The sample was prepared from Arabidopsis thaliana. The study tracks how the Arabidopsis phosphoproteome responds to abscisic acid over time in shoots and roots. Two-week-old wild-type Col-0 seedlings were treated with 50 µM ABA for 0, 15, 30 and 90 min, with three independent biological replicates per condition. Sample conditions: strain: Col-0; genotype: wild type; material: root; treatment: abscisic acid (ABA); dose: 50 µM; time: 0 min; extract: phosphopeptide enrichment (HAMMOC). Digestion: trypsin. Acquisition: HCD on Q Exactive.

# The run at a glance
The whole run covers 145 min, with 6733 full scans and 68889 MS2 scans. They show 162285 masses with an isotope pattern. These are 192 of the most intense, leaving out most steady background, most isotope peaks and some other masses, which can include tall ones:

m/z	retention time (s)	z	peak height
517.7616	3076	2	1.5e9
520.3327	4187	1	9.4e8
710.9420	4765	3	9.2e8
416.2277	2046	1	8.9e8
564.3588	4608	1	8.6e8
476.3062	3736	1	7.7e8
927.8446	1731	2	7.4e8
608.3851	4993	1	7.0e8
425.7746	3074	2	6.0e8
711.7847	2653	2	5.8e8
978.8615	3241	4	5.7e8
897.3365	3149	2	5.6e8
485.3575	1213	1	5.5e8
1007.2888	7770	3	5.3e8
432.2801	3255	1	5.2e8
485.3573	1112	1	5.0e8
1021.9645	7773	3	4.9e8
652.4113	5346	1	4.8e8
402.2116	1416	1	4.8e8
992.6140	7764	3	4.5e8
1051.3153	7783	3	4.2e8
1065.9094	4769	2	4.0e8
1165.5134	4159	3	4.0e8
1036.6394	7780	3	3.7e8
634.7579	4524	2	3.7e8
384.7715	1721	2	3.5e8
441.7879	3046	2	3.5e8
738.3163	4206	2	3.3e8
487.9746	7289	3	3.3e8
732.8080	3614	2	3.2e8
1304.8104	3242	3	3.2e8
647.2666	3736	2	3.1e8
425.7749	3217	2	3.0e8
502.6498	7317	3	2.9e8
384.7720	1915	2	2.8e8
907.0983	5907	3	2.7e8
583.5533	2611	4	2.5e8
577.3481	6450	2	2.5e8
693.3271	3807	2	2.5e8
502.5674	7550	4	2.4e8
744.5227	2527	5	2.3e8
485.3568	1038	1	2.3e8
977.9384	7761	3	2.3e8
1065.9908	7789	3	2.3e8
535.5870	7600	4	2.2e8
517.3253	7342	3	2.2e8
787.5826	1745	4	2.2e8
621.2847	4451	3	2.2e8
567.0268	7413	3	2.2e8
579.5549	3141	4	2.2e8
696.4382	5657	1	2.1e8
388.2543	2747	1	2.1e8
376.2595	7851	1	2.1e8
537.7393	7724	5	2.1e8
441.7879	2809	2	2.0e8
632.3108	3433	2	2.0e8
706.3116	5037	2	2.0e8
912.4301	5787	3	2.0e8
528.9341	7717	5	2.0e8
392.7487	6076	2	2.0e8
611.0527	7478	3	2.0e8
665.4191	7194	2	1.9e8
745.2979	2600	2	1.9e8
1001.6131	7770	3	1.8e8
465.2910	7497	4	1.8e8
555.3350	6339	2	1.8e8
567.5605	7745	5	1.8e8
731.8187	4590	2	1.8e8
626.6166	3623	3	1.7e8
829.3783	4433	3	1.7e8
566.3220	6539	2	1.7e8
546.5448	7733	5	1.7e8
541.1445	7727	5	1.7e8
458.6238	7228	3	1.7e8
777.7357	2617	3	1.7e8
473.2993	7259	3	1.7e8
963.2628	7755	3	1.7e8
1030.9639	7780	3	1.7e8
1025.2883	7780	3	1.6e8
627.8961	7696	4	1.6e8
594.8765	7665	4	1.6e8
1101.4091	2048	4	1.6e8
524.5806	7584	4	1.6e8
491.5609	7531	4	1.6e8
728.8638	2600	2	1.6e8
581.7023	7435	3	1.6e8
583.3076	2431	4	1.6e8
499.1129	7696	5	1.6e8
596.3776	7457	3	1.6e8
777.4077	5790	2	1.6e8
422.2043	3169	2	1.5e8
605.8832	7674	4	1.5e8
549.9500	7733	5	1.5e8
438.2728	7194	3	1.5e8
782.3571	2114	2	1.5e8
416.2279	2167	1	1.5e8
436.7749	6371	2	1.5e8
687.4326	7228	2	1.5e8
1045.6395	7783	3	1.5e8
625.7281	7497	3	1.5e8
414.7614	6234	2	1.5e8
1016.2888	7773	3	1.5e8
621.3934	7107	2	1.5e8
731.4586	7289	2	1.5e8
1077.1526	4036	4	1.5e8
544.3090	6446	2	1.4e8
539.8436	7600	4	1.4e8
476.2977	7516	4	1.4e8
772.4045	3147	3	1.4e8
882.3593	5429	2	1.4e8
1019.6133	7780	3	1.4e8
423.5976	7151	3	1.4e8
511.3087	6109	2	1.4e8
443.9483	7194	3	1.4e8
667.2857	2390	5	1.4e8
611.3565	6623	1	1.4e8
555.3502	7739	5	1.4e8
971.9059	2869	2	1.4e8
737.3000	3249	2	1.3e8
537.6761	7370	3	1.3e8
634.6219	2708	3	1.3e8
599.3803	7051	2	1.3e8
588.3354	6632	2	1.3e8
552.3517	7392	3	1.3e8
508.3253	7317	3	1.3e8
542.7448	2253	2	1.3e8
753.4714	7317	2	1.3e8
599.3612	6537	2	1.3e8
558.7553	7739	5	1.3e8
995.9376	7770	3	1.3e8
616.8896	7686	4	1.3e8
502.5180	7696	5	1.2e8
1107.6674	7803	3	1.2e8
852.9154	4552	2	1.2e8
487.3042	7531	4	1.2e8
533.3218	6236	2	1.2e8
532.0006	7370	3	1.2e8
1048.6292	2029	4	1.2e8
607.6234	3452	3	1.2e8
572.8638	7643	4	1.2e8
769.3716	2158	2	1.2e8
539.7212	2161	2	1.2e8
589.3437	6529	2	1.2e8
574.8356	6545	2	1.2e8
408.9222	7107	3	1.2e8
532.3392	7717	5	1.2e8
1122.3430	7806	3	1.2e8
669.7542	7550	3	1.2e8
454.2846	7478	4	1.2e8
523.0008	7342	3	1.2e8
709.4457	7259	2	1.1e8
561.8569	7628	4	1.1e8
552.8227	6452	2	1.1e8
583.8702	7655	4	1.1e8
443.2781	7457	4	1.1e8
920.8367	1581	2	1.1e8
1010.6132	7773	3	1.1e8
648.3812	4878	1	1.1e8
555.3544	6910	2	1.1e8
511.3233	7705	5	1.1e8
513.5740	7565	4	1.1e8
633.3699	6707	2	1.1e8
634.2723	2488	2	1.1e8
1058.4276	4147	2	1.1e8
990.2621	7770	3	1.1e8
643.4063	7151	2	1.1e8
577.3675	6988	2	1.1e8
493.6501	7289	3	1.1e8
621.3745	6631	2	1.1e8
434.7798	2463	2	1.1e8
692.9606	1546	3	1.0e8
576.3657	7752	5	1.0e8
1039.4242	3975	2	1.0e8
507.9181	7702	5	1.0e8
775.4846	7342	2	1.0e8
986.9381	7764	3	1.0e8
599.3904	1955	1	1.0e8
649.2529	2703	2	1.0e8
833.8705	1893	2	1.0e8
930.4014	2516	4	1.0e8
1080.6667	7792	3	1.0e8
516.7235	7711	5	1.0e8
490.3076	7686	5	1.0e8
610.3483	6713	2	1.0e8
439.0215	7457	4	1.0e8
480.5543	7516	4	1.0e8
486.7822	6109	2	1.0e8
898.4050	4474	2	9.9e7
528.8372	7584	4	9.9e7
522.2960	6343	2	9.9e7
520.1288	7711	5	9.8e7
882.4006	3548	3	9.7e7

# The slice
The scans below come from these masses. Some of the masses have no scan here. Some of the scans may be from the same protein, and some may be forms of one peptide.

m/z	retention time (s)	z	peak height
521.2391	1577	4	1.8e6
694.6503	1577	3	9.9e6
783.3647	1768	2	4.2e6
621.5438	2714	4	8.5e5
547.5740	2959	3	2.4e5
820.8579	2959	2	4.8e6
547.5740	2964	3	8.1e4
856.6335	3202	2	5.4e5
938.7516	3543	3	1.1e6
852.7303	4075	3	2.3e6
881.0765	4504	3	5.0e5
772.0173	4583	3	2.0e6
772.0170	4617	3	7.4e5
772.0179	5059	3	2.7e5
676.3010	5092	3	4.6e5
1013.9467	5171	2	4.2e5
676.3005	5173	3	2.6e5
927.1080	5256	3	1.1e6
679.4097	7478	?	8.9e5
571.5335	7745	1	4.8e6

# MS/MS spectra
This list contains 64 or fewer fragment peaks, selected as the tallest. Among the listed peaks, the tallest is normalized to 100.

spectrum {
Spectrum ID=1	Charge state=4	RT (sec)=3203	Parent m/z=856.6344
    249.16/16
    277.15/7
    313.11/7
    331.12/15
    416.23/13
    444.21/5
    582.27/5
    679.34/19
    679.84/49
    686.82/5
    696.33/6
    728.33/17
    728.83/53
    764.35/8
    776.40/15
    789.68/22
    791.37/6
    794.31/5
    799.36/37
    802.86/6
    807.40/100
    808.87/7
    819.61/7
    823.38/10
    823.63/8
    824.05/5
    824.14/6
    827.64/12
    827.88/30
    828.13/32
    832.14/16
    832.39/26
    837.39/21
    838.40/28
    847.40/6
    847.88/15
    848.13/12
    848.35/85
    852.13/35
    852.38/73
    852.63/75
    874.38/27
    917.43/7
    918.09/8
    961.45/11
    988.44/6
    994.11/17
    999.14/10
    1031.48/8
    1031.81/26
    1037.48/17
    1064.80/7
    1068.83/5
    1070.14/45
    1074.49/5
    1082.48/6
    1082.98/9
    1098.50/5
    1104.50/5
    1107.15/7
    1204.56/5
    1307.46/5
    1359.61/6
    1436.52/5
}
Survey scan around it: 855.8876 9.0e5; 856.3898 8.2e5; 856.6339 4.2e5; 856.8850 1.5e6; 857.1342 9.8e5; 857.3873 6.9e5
Ranked matches: {"NTDLNNTTEEKPDVEHQIEEKENESS[Phospho]SVK": "20%", "NTDLNNTTEEKPDVEHQIEEKENES[Phospho]SSVK": "20%", "NTDLNNTTEEKPDVEHQIEEKENESSS[Phospho]VK": "15%"}
Same sequence; the site is what is uncertain.
Peak labels, assuming the first: {"313.11": "b3-H2O", "331.12": "b3", "444.21": "b4", "728.33": "b13-NH3++", "802.86": "y27++++", "832.14": "parent-H3PO4++++", "832.39": "parent-H3PO4++++ iso1", "852.13": "parent-H2O++++", "852.38": "parent-NH3++++", "852.63": "parent-NH3++++ iso1", "874.38": "b8", "918.09": "y23+++", "994.11": "y25+++", "1031.48": "b18-NH3++", "1031.81": "y26+++", "1070.14": "y27+++", "1082.48": "y18++", "1082.98": "y18++ iso1", "1104.50": "b19++"}

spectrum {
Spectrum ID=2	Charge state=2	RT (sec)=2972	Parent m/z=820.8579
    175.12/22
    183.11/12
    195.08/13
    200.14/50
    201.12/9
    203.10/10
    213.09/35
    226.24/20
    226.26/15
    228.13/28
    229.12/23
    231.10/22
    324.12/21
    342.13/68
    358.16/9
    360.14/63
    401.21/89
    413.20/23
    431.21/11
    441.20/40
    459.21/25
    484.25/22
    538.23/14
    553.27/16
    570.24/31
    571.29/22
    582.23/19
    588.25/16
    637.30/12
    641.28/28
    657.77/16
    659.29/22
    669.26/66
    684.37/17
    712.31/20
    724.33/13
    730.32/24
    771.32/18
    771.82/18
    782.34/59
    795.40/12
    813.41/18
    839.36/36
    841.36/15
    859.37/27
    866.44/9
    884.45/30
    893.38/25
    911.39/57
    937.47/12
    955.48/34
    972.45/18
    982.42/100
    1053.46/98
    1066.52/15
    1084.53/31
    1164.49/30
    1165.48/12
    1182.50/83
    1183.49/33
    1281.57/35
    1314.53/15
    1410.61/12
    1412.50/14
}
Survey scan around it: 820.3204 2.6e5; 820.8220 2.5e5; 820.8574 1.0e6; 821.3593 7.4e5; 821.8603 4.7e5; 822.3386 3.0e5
Ranked matches: {"ETEVEAAEIST[Phospho]PER": "99%"}
Peak labels: {"175.12": "y1", "183.11": "internal-IS-H2O", "201.12": "internal-IS", "203.10": "a2", "213.09": "b2-H2O", "229.12": "internal-EV", "231.10": "b2", "342.13": "b3-H2O", "358.16": "internal-EVE", "360.14": "b3", "401.21": "y3", "431.21": "a4", "441.20": "b4-H2O", "459.21": "b4", "484.25": "y4-H3PO4", "570.24": "b5-H2O", "571.29": "y5-H3PO4", "582.23": "y4", "588.25": "b5", "659.29": "b6", "669.26": "y5", "684.37": "y6-H3PO4", "712.31": "b7-H2O", "730.32": "b7", "782.34": "y6", "813.41": "y7-H3PO4", "841.36": "b8-H2O", "859.37": "b8", "884.45": "y8-H3PO4", "893.38": "y7-H2O", "911.39": "y7", "955.48": "y9-H3PO4", "972.45": "b9", "982.42": "y8", "1053.46": "y9", "1084.53": "y10-H3PO4", "1164.49": "y10-H2O", "1165.48": "y10-NH3", "1182.50": "y10", "1281.57": "y11", "1410.61": "y12"}

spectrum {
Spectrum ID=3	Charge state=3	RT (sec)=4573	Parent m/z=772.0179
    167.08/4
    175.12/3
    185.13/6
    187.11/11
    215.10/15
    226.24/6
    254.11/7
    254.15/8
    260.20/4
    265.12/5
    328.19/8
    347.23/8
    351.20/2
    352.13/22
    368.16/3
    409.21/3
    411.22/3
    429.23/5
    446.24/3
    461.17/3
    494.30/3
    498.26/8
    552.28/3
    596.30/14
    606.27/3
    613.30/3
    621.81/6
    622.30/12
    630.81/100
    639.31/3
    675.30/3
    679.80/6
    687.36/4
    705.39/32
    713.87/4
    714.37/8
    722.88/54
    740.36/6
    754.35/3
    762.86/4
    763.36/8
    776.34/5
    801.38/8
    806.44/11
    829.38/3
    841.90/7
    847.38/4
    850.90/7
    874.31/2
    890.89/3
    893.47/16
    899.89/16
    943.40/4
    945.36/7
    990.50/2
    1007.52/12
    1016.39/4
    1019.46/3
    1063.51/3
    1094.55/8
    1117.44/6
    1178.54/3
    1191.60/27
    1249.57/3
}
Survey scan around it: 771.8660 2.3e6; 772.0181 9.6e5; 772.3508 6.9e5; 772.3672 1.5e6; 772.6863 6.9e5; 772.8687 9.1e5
Ranked matches: {"DVLTSPPVDSSVTAATS[Phospho]SENEK": "65%", "DVLTSPPVDSSVTAAT[Phospho]SSENEK": "15%", "DVLTSPPVDSSVTAATSS[Phospho]ENEK": "5%"}
Same sequence; the site is what is uncertain.
Peak labels, assuming the first: {"187.11": "a2", "215.10": "b2", "328.19": "b3", "409.21": "internal-PPVD", "411.22": "b4-H2O", "429.23": "b4", "498.26": "b5-H2O", "606.27": "y5", "675.30": "y6-H3PO4", "776.34": "y7-H3PO4", "847.38": "y8-H3PO4", "850.90": "y17-H3PO4++", "890.89": "y17-H2O++", "899.89": "y17++", "943.40": "y18++", "945.36": "y8", "1016.39": "y9", "1019.46": "y10-H3PO4", "1117.44": "y10"}
Likely co-fragmented peptide: EYADYVFTEYGGK (2+), giving y7 801.38, y9 1063.51, y10 1178.54, y11 1249.57

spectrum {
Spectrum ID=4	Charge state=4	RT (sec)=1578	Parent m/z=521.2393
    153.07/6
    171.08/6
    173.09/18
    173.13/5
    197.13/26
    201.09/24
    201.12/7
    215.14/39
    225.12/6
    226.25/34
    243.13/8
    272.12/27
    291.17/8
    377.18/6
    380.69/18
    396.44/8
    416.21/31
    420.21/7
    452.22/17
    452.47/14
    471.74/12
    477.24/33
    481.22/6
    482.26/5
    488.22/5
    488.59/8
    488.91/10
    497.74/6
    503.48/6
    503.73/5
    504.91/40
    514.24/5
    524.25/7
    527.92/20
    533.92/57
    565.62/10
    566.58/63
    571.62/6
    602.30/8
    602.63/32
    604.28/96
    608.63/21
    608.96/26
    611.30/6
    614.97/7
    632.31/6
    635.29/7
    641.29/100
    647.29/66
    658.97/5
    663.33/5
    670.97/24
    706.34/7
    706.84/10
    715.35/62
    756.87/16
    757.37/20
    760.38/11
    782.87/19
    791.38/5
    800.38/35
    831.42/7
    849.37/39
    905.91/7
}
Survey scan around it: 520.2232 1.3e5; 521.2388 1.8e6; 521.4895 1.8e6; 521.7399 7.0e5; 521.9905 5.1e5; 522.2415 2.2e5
Ranked matches: {"AAEIST[Phospho]PERTDAPKDESGK": "95%"}
Peak labels: {"173.09": "internal-AE-CO", "173.13": "internal-IS-CO", "201.09": "internal-AE", "201.12": "internal-IS", "215.14": "internal-EI-CO", "225.12": "internal-EI-H2O", "243.13": "internal-EI", "272.12": "b3", "291.17": "y3", "380.69": "y7++", "416.21": "y8++", "420.21": "y4", "477.24": "y13+++", "503.48": "y18++++", "503.73": "y18++++ iso1", "524.25": "y10++", "566.58": "y15+++", "602.30": "y11++", "604.28": "y16+++", "647.29": "y17+++", "663.33": "y6", "670.97": "y18+++", "706.34": "y13-H2O++", "706.84": "y13-NH3++", "715.35": "y13++", "756.87": "y14-H3PO4++", "757.37": "y14-H3PO4++ iso1", "760.38": "y7", "800.38": "y15-H3PO4++", "831.42": "y8", "849.37": "y15++", "905.91": "y16++"}

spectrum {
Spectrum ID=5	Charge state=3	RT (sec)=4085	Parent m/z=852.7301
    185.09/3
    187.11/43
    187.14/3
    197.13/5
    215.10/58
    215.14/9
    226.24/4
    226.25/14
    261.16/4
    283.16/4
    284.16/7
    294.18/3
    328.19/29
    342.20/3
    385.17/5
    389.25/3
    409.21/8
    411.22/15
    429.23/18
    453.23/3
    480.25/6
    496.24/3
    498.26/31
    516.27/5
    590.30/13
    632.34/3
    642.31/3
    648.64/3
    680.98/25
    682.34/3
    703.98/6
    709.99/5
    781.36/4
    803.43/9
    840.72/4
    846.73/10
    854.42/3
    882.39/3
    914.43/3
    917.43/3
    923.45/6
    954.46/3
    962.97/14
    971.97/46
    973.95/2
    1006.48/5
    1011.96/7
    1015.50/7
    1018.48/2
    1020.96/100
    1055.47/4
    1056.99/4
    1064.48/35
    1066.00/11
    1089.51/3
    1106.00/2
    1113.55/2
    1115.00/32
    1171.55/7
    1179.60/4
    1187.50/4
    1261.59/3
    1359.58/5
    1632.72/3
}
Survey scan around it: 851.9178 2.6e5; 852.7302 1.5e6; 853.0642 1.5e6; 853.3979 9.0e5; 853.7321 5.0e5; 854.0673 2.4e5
Ranked matches: {"DVLTSPPVDSSVTAATSS[Phospho]ENEKNK": "45%", "DVLTSPPVDSSVTAATS[Phospho]SENEKNK": "40%", "DVLTSPPVDSSVTAAT[Phospho]SSENEKNK": "10%"}
Same sequence; the site is what is uncertain.
Peak labels, assuming the first: {"185.09": "internal-SP", "187.11": "a2", "187.14": "internal-LT-CO", "197.13": "internal-PV", "215.10": "b2", "215.14": "internal-LT", "261.16": "y2", "294.18": "internal-PPV", "328.19": "b3", "389.25": "y3", "409.21": "internal-PPVD", "411.22": "b4-H2O", "429.23": "b4", "496.24": "internal-PPVDS", "498.26": "b5-H2O", "516.27": "b5", "632.34": "y5", "781.36": "y22+++", "846.73": "parent-H2O+++", "917.43": "y8-H3PO4", "923.45": "y18-H3PO4++", "971.97": "y19-H3PO4++", "1011.96": "y19-H2O++", "1015.50": "y20-H3PO4++", "1018.48": "y9-H3PO4", "1020.96": "y19++", "1055.47": "y20-H2O++", "1064.48": "y20++", "1089.51": "y10-H3PO4", "1106.00": "y21-H2O++", "1115.00": "y21++", "1171.55": "y22++", "1179.60": "b12-H2O", "1187.50": "y10", "1261.59": "y12-H3PO4", "1359.58": "y12", "1632.72": "y15"}

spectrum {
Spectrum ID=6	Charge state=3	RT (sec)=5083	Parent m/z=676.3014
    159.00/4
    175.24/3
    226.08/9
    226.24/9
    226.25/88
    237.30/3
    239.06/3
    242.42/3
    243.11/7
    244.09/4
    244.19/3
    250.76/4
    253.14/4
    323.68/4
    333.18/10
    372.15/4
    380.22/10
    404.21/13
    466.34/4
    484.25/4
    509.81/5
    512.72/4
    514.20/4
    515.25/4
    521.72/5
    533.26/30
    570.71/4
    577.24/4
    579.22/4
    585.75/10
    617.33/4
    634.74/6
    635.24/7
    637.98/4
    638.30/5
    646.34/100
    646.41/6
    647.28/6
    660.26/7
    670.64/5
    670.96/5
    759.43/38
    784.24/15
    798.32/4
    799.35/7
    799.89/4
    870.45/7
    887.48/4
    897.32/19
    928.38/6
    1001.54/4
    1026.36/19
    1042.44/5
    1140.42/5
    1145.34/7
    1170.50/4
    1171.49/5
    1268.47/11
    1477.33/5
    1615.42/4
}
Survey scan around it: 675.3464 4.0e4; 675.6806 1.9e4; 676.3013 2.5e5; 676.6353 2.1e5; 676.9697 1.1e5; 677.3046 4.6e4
Ranked matches: {"[Acetyl]-S[Phospho]DSDKELENQIIEAGEK": "65%", "[Acetyl]-SDS[Phospho]DKELENQIIEAGEK": "30%"}
Same sequence; the site is what is uncertain.
Peak labels, assuming the first: {"226.08": "internal-EN-H2O", "243.11": "internal-NQ", "244.09": "internal-EN", "323.68": "y6++", "333.18": "y3", "372.15": "internal-ENQ", "380.22": "y7++", "404.21": "y4", "515.25": "y5-H2O", "521.72": "b9-H3PO4++", "533.26": "y5", "570.71": "b9++", "585.75": "b10-H3PO4++", "634.74": "b10++", "635.24": "b10++ iso1", "646.34": "y6", "759.43": "y7", "784.24": "b6", "799.35": "b7-H3PO4", "799.89": "y14-NH3++", "870.45": "y8-NH3", "887.48": "y8", "897.32": "b7", "928.38": "b8-H3PO4", "1001.54": "y9", "1026.36": "b8", "1042.44": "b9-H3PO4", "1140.42": "b9", "1268.47": "b10"}

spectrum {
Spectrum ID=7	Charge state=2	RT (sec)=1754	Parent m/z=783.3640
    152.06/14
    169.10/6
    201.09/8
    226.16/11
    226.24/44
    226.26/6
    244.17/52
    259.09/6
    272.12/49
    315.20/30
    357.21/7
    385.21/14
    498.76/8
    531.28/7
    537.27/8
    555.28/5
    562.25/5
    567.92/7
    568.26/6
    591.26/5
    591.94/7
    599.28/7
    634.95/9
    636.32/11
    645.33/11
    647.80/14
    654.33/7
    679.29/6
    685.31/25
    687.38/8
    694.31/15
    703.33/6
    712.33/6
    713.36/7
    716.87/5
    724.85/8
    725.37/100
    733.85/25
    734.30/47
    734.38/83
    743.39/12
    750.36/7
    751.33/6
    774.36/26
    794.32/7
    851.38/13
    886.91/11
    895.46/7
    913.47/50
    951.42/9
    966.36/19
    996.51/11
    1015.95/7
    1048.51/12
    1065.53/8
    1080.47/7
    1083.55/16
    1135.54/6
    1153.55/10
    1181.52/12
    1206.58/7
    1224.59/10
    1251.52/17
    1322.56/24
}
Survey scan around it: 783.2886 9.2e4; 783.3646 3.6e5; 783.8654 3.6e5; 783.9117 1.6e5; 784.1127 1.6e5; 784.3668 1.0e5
Compared with scan 4, this peptide measures about 516.21 Da lighter. The peaks in common include scan 4's b3. Moved by the same mass, divided by the ion's charge: that scan's y7 to 244.17 (y2 here), y8 to 315.20 (y3 here), y15++ to 591.26 (y10++ here), y16++ to 647.80 (y11++ here).
Ranked matches: {"AAEIST[Phospho]PERTDAPK": "98%"}
Peak labels: {"169.10": "internal-AP", "201.09": "internal-AE", "226.16": "y2-H2O", "244.17": "y2", "272.12": "b3", "315.20": "y3", "357.21": "a4", "385.21": "b4", "498.76": "y9-H3PO4++", "531.28": "y5", "555.28": "b6-H3PO4", "591.26": "y10++", "599.28": "internal-PERTD", "647.80": "y11++", "687.38": "y6", "703.33": "y12-H2O++", "712.33": "y12++", "734.38": "parent-H3PO4++", "774.36": "parent-H2O++", "895.46": "y8-H2O", "913.47": "y8", "996.51": "y9-H3PO4", "1083.55": "y10-H3PO4", "1153.55": "b11-H3PO4", "1181.52": "y10", "1224.59": "b12-H3PO4", "1251.52": "b11", "1322.56": "b12"}

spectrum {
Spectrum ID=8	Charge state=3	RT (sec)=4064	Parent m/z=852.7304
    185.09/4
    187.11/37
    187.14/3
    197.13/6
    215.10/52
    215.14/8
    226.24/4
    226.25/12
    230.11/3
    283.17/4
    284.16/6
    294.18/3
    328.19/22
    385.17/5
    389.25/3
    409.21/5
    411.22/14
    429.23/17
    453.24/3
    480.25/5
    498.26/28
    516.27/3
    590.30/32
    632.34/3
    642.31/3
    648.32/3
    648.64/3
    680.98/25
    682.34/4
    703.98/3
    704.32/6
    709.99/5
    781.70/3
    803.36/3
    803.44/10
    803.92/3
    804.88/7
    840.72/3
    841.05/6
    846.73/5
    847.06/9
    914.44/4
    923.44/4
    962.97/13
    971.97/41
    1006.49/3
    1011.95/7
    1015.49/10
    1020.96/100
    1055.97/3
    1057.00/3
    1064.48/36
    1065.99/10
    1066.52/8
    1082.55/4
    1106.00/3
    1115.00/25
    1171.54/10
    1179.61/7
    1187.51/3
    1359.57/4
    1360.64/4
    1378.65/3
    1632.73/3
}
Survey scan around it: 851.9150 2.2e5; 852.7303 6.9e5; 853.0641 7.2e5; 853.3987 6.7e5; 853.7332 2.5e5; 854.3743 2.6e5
Ranked matches: {"DVLTSPPVDSSVTAATS[Phospho]SENEKNK": "35%", "DVLTSPPVDSSVTAATSS[Phospho]ENEKNK": "35%", "DVLTSPPVDSSVTAAT[Phospho]SSENEKNK": "15%"}
Same sequence; the site is what is uncertain.
Peak labels, assuming the first: {"185.09": "internal-SP", "187.11": "a2", "187.14": "internal-LT-CO", "197.13": "internal-PV", "215.10": "b2", "215.14": "internal-LT", "294.18": "internal-PPV", "328.19": "b3", "389.25": "y3", "409.21": "internal-PPVD", "411.22": "b4-H2O", "429.23": "b4", "498.26": "b5-H2O", "516.27": "b5", "632.34": "y5", "846.73": "parent-H2O+++", "847.06": "parent-NH3+++", "923.44": "y18-H3PO4++", "971.97": "y19-H3PO4++", "1011.95": "y19-H2O++", "1015.49": "y20-H3PO4++", "1020.96": "y19++", "1055.97": "y20-NH3++", "1064.48": "y20++", "1106.00": "y21-H2O++", "1115.00": "y21++", "1171.54": "y22++", "1359.57": "y12", "1632.73": "y15"}

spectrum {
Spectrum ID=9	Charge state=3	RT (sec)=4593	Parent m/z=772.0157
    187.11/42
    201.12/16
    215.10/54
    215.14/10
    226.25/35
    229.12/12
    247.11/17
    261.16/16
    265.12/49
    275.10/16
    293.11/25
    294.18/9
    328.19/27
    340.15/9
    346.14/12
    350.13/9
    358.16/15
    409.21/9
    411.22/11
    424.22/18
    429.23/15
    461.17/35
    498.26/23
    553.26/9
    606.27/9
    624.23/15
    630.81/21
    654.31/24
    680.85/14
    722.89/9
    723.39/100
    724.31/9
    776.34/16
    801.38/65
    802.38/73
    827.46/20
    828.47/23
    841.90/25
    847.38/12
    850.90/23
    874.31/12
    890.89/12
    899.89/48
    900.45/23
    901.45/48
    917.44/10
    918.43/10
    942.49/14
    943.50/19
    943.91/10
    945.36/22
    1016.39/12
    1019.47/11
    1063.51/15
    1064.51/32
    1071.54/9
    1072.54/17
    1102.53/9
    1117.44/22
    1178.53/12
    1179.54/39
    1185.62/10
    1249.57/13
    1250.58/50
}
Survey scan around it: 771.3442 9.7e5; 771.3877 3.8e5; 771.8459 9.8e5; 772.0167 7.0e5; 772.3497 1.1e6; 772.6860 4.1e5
Ranked matches: {"DVLTSPPVDSSVTAATS[Phospho]SENEK": "60%", "DVLTSPPVDSSVTAAT[Phospho]SSENEK": "25%", "DVLTSPPVDSSVTAATSS[Phospho]ENEK": "5%"}
Same sequence; the site is what is uncertain.
Peak labels, assuming the first: {"187.11": "a2", "215.10": "b2", "294.18": "internal-PPV", "328.19": "b3", "409.21": "internal-PPVD", "411.22": "b4-H2O", "429.23": "b4", "498.26": "b5-H2O", "606.27": "y5", "776.34": "y7-H3PO4", "802.38": "y16-H3PO4++", "847.38": "y8-H3PO4", "850.90": "y17-H3PO4++", "874.31": "y7", "890.89": "y17-H2O++", "899.89": "y17++", "945.36": "y8", "1016.39": "y9", "1019.47": "y10-H3PO4", "1117.44": "y10"}
Likely co-fragmented peptide: EYADYVFTEYGGK (2+), giving y3 261.16, b2 293.11, y4 424.22, y5 553.26, y6 654.31, y7 801.38, y8 900.45, y9 1063.51, y10 1178.53, y11 1249.57

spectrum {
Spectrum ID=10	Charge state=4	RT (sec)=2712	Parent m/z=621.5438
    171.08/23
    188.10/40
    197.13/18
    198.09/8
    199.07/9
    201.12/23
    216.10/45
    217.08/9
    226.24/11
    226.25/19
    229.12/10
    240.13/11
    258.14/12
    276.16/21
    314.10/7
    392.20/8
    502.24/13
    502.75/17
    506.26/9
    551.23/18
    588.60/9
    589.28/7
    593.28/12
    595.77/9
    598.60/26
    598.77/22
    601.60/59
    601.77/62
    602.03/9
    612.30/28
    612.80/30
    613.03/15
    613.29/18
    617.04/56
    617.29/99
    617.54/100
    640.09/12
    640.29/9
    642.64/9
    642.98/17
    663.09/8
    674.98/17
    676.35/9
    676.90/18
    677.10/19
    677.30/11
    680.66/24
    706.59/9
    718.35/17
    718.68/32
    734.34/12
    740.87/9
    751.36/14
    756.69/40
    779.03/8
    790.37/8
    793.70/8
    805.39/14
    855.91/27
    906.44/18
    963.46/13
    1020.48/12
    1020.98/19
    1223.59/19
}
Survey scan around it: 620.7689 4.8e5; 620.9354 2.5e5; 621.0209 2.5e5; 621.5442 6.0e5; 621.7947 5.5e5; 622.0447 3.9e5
Ranked matches: {"NTDLNNTTEEKPDVEHQIEEK": "99%"}
Peak labels: {"188.10": "a2", "198.09": "b2-H2O", "199.07": "b2-NH3", "201.12": "internal-DL-CO", "216.10": "b2", "217.08": "internal-TD", "229.12": "internal-DL", "258.14": "y2-H2O", "276.16": "y2", "314.10": "b3-NH3", "392.20": "y6++", "506.26": "y8++", "612.30": "y10++", "612.80": "y10++ iso1", "617.04": "parent-H2O++++", "617.29": "parent-NH3++++", "617.54": "parent-NH3++++ iso1", "642.64": "y16+++", "642.98": "y16+++ iso1", "676.35": "y11++", "680.66": "y17+++", "718.35": "y18+++", "718.68": "y18+++ iso1", "740.87": "y12++", "756.69": "y19+++", "790.37": "y20+++", "805.39": "y13++", "855.91": "y14++", "906.44": "y15++", "963.46": "y16++", "1020.48": "y17++", "1020.98": "y17++ iso1", "1223.59": "y10"}

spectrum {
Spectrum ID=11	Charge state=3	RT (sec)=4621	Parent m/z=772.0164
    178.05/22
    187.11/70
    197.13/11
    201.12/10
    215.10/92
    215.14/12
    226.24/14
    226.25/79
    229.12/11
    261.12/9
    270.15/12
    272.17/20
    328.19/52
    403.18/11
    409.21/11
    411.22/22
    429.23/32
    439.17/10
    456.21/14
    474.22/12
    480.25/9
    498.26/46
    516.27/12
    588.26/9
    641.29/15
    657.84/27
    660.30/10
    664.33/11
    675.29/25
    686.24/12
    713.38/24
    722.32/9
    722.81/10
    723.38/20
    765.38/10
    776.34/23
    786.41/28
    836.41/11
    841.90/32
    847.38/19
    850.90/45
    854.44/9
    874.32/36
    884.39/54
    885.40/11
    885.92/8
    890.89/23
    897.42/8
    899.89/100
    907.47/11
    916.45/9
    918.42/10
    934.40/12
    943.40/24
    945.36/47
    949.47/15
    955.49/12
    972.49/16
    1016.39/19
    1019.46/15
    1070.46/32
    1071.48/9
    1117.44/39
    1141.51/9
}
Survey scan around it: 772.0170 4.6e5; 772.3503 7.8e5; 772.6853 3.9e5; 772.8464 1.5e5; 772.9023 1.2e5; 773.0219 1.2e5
Ranked matches: {"DVLTSPPVDSSVTAATSS[Phospho]ENEK": "90%"}
Peak labels: {"187.11": "a2", "197.13": "internal-PV", "201.12": "internal-VT", "215.10": "b2", "215.14": "internal-LT", "328.19": "b3", "409.21": "internal-PPVD", "411.22": "b4-H2O", "429.23": "b4", "498.26": "b5-H2O", "516.27": "b5", "588.26": "y5-H3PO4", "675.29": "y6-H3PO4", "686.24": "y5", "776.34": "y7-H3PO4", "847.38": "y8-H3PO4", "850.90": "y17-H3PO4++", "874.32": "y7", "890.89": "y17-H2O++", "899.89": "y17++", "918.42": "y9-H3PO4", "934.40": "y18-H2O++", "943.40": "y18++", "945.36": "y8", "1016.39": "y9", "1019.46": "y10-H3PO4", "1117.44": "y10"}

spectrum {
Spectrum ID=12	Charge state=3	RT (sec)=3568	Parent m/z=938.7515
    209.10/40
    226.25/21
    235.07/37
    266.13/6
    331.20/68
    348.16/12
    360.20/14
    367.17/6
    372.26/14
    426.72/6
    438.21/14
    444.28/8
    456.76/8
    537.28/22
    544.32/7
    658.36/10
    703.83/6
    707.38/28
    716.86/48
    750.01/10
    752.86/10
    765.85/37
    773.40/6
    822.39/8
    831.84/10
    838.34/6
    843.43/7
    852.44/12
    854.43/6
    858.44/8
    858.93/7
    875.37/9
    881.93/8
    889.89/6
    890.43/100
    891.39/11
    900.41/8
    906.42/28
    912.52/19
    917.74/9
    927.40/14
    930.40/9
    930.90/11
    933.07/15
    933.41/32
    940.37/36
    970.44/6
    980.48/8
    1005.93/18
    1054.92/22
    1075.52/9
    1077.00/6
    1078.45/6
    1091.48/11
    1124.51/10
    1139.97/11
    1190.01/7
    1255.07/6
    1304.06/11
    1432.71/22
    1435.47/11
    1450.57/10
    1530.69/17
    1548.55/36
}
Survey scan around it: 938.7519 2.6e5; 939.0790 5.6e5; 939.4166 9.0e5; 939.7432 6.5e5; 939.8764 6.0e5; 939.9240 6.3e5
Ranked matches: {"TSGDETANVSS[Phospho]PSM[Oxidation]AEELPEQSVPKK": "45%", "TSGDETANVS[Phospho]SPSM[Oxidation]AEELPEQSVPKK": "10%"}
Same sequence; the site is what is uncertain.
Peak labels, assuming the first: {"372.26": "y3", "456.76": "y8++", "843.43": "y15++", "875.37": "b9", "912.52": "y8", "933.07": "parent-NH3+++", "933.41": "parent-NH3+++ iso1", "970.44": "y17++", "1077.00": "y19++"}

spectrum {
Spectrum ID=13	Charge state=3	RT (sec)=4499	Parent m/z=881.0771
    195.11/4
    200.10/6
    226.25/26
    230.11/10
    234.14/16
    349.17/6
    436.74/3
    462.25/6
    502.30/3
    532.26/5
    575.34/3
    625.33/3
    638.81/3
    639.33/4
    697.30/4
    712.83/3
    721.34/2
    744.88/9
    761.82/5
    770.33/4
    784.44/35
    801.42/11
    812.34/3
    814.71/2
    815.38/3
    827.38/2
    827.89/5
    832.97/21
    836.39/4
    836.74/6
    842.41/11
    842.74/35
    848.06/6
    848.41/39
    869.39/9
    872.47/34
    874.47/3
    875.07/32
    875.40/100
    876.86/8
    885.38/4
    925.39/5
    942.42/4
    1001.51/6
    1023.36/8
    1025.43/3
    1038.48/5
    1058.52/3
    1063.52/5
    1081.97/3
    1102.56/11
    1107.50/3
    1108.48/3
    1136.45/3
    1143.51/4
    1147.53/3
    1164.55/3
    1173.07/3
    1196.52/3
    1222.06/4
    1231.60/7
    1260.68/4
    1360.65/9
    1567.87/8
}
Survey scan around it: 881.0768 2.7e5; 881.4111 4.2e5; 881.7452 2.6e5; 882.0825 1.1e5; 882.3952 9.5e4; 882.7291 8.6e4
Ranked matches: {"QADLS[Phospho]KDSDIKEETEPAELLDSK": "90%", "QADLSKDS[Phospho]DIKEETEPAELLDSK": "5%"}
Same sequence; the site is what is uncertain.
Peak labels, assuming the first: {"200.10": "b2", "234.14": "y2", "349.17": "y3", "436.74": "y8++", "462.25": "y4", "575.34": "y5", "625.33": "b6-H3PO4", "697.30": "b12-NH3++", "721.34": "b13-H3PO4++", "744.88": "y13++", "761.82": "b13-NH3++", "770.33": "b13++", "801.42": "y14++", "812.34": "b14-NH3++", "814.71": "y21+++", "827.38": "b8-H3PO4", "836.39": "b15-H3PO4++", "848.41": "parent-H3PO4+++", "872.47": "y8", "875.07": "parent-H2O+++", "875.40": "parent-NH3+++", "876.86": "b15-NH3++", "885.38": "b15++", "925.39": "b16-NH3++", "942.42": "b9-H3PO4", "1001.51": "y9", "1023.36": "b9-NH3", "1025.43": "b18-NH3++", "1058.52": "y19-H3PO4++", "1081.97": "b19-NH3++", "1102.56": "y10", "1107.50": "y19++", "1136.45": "b10-NH3", "1231.60": "y11", "1360.65": "y12"}

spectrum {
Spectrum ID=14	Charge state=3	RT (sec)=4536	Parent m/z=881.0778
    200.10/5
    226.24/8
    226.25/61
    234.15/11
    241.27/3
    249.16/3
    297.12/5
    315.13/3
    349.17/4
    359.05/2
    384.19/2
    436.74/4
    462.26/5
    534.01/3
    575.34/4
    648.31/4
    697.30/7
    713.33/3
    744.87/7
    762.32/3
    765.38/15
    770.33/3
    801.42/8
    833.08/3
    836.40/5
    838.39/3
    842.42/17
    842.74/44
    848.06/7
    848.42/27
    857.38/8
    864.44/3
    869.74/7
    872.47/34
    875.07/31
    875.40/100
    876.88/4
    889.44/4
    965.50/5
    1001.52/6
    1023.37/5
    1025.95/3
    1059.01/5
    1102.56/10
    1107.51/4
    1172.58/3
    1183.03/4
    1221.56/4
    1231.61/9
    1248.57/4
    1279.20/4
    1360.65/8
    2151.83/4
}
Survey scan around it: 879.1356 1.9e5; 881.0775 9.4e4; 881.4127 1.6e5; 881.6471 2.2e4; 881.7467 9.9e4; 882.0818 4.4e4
The same precursor as scan 13. The peaks in common include scan 13's y8++, y9, y10, y11, y12, y13++, y14++ and y19++.
Ranked matches: {"QADLS[Phospho]KDSDIKEETEPAELLDSK": "65%", "QADLSKDS[Phospho]DIKEETEPAELLDSK": "35%"}
Same sequence; the site is what is uncertain.
Peak labels, assuming the first: {"200.10": "b2", "234.15": "y2", "297.12": "b3-H2O", "315.13": "b3", "349.17": "y3", "436.74": "y8++", "462.26": "y4", "575.34": "y5", "697.30": "b12-NH3++", "744.87": "y13++", "770.33": "b13++", "801.42": "y14++", "838.39": "y22+++", "848.42": "parent-H3PO4+++", "872.47": "y8", "875.07": "parent-H2O+++", "875.40": "parent-NH3+++", "876.88": "b15-NH3++", "1001.52": "y9", "1023.37": "b9-NH3", "1102.56": "y10", "1107.51": "y19++", "1172.58": "y21-H3PO4++", "1221.56": "y21++", "1231.61": "y11", "1248.57": "y22-NH3++", "1360.65": "y12"}

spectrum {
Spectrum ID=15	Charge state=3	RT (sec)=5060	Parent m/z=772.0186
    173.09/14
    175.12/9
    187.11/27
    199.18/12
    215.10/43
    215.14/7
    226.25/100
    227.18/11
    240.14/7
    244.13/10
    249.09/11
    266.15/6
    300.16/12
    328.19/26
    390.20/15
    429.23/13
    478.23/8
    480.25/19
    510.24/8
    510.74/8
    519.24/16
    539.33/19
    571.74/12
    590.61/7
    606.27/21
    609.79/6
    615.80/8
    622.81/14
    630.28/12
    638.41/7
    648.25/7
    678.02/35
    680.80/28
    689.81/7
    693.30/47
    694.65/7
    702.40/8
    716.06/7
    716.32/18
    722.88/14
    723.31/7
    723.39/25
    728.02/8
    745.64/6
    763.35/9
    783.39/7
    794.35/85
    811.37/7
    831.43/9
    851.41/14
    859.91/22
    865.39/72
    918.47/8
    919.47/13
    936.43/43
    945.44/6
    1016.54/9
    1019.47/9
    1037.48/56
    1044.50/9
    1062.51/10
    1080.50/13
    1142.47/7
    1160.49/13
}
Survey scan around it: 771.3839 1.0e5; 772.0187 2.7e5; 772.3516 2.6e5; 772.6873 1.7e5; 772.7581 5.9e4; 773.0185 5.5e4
The same precursor as scan 11, but 7 min later. A modification may sit on another residue here, which would move the fragments between the two sites. The peaks in common include that scan's b2, b3 and b4.
Ranked matches: {"DVLTS[Phospho]PPVDSSVTAATSSENEK": "95%"}
Peak labels: {"173.09": "internal-TA", "187.11": "a2", "215.10": "b2", "215.14": "internal-LT", "244.13": "internal-TAA", "328.19": "b3", "390.20": "y3", "429.23": "b4", "510.24": "y10-H2O++", "510.74": "y10-H2O++ iso1", "519.24": "y4", "606.27": "y5", "693.30": "y6", "794.35": "y7", "859.91": "y17++", "865.39": "y8", "936.43": "y9", "1019.47": "y10-H2O", "1037.48": "y10", "1160.49": "b11-H2O"}

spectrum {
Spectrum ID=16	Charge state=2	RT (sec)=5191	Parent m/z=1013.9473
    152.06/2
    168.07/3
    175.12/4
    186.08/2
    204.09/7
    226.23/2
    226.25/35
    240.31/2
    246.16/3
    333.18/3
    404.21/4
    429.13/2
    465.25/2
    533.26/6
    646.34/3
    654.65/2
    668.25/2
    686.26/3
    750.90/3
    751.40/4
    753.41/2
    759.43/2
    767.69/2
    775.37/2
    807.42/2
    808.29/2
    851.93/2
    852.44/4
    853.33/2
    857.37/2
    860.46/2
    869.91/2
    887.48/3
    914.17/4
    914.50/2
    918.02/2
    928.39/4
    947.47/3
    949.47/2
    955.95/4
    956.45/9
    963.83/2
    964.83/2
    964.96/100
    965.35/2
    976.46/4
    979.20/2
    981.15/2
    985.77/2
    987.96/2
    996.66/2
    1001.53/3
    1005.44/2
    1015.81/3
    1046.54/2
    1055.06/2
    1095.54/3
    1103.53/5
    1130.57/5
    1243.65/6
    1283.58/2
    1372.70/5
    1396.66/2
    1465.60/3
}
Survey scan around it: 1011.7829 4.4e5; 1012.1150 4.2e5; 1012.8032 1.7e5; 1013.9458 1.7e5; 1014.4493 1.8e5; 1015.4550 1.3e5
Ranked matches: {"[Acetyl]-S[Phospho]DSDKELENQIIEAGEK": "95%"}
Peak labels: {"333.18": "y3", "404.21": "y4", "429.13": "b4-H3PO4", "533.26": "y5", "646.34": "y6", "686.26": "b6-H3PO4", "750.90": "y13++", "751.40": "y13++ iso1", "759.43": "y7", "851.93": "y15++", "852.44": "y15++ iso1", "887.48": "y8", "928.39": "b8-H3PO4", "964.96": "parent-H3PO4++", "1001.53": "y9", "1005.44": "parent-NH3++", "1130.57": "y10", "1243.65": "y11", "1283.58": "b11-H3PO4", "1372.70": "y12", "1396.66": "b12-H3PO4"}

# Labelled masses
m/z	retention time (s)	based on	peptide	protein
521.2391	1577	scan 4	AAEIST[Phospho]PERTDAPKDESGK	PDS5C
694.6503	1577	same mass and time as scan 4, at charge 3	AAEIST[Phospho]PERTDAPKDESGK	PDS5C
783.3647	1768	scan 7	AAEIST[Phospho]PERTDAPK	PDS5C
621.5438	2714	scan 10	NTDLNNTTEEKPDVEHQIEEK	PDS5C
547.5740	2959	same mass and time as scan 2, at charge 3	ETEVEAAEIST[Phospho]PER	a variant or close relative of PDS5C
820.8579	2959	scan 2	ETEVEAAEIST[Phospho]PER	a variant or close relative of PDS5C
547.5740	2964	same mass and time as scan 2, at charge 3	ETEVEAAEIST[Phospho]PER	a variant or close relative of PDS5C
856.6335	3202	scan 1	NTDLNNTTEEKPDVEHQIEEKENESS[Phospho]SVK (only a guess)	PDS5C, if the peptide is right
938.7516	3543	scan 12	TSGDETANVSS[Phospho]PSM[Oxidation]AEELPEQSVPKK (only a guess)	PDS5C, if the peptide is right
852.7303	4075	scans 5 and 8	DVLTSPPVDSSVTAATSS[Phospho]ENEKNK (site uncertain)	PDS5C
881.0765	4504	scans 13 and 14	QADLS[Phospho]KDSDIKEETEPAELLDSK (site uncertain)	PDS5C
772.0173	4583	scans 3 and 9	DVLTSPPVDSSVTAATS[Phospho]SENEK (site uncertain)	PDS5C
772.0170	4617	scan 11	DVLTSPPVDSSVTAATSS[Phospho]ENEK	PDS5C
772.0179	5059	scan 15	DVLTS[Phospho]PPVDSSVTAATSSENEK	PDS5C
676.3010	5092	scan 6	[Acetyl]-S[Phospho]DSDKELENQIIEAGEK (site uncertain)	PDS5C
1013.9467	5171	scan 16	[Acetyl]-S[Phospho]DSDKELENQIIEAGEK	PDS5C
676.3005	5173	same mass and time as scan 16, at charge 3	[Acetyl]-S[Phospho]DSDKELENQIIEAGEK	PDS5C
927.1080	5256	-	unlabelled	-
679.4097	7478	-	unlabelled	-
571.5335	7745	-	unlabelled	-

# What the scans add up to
- Scans 2, 3, 4, 5, 6, 7, 8, 9, 10, 11, 13, 14, 15 and 16: 8 peptides of Sister chromatid cohesion protein PDS5 homolog C (PDS5C, Q8GUP3) or of its close relatives. Scans 1 and 12 may belong here too.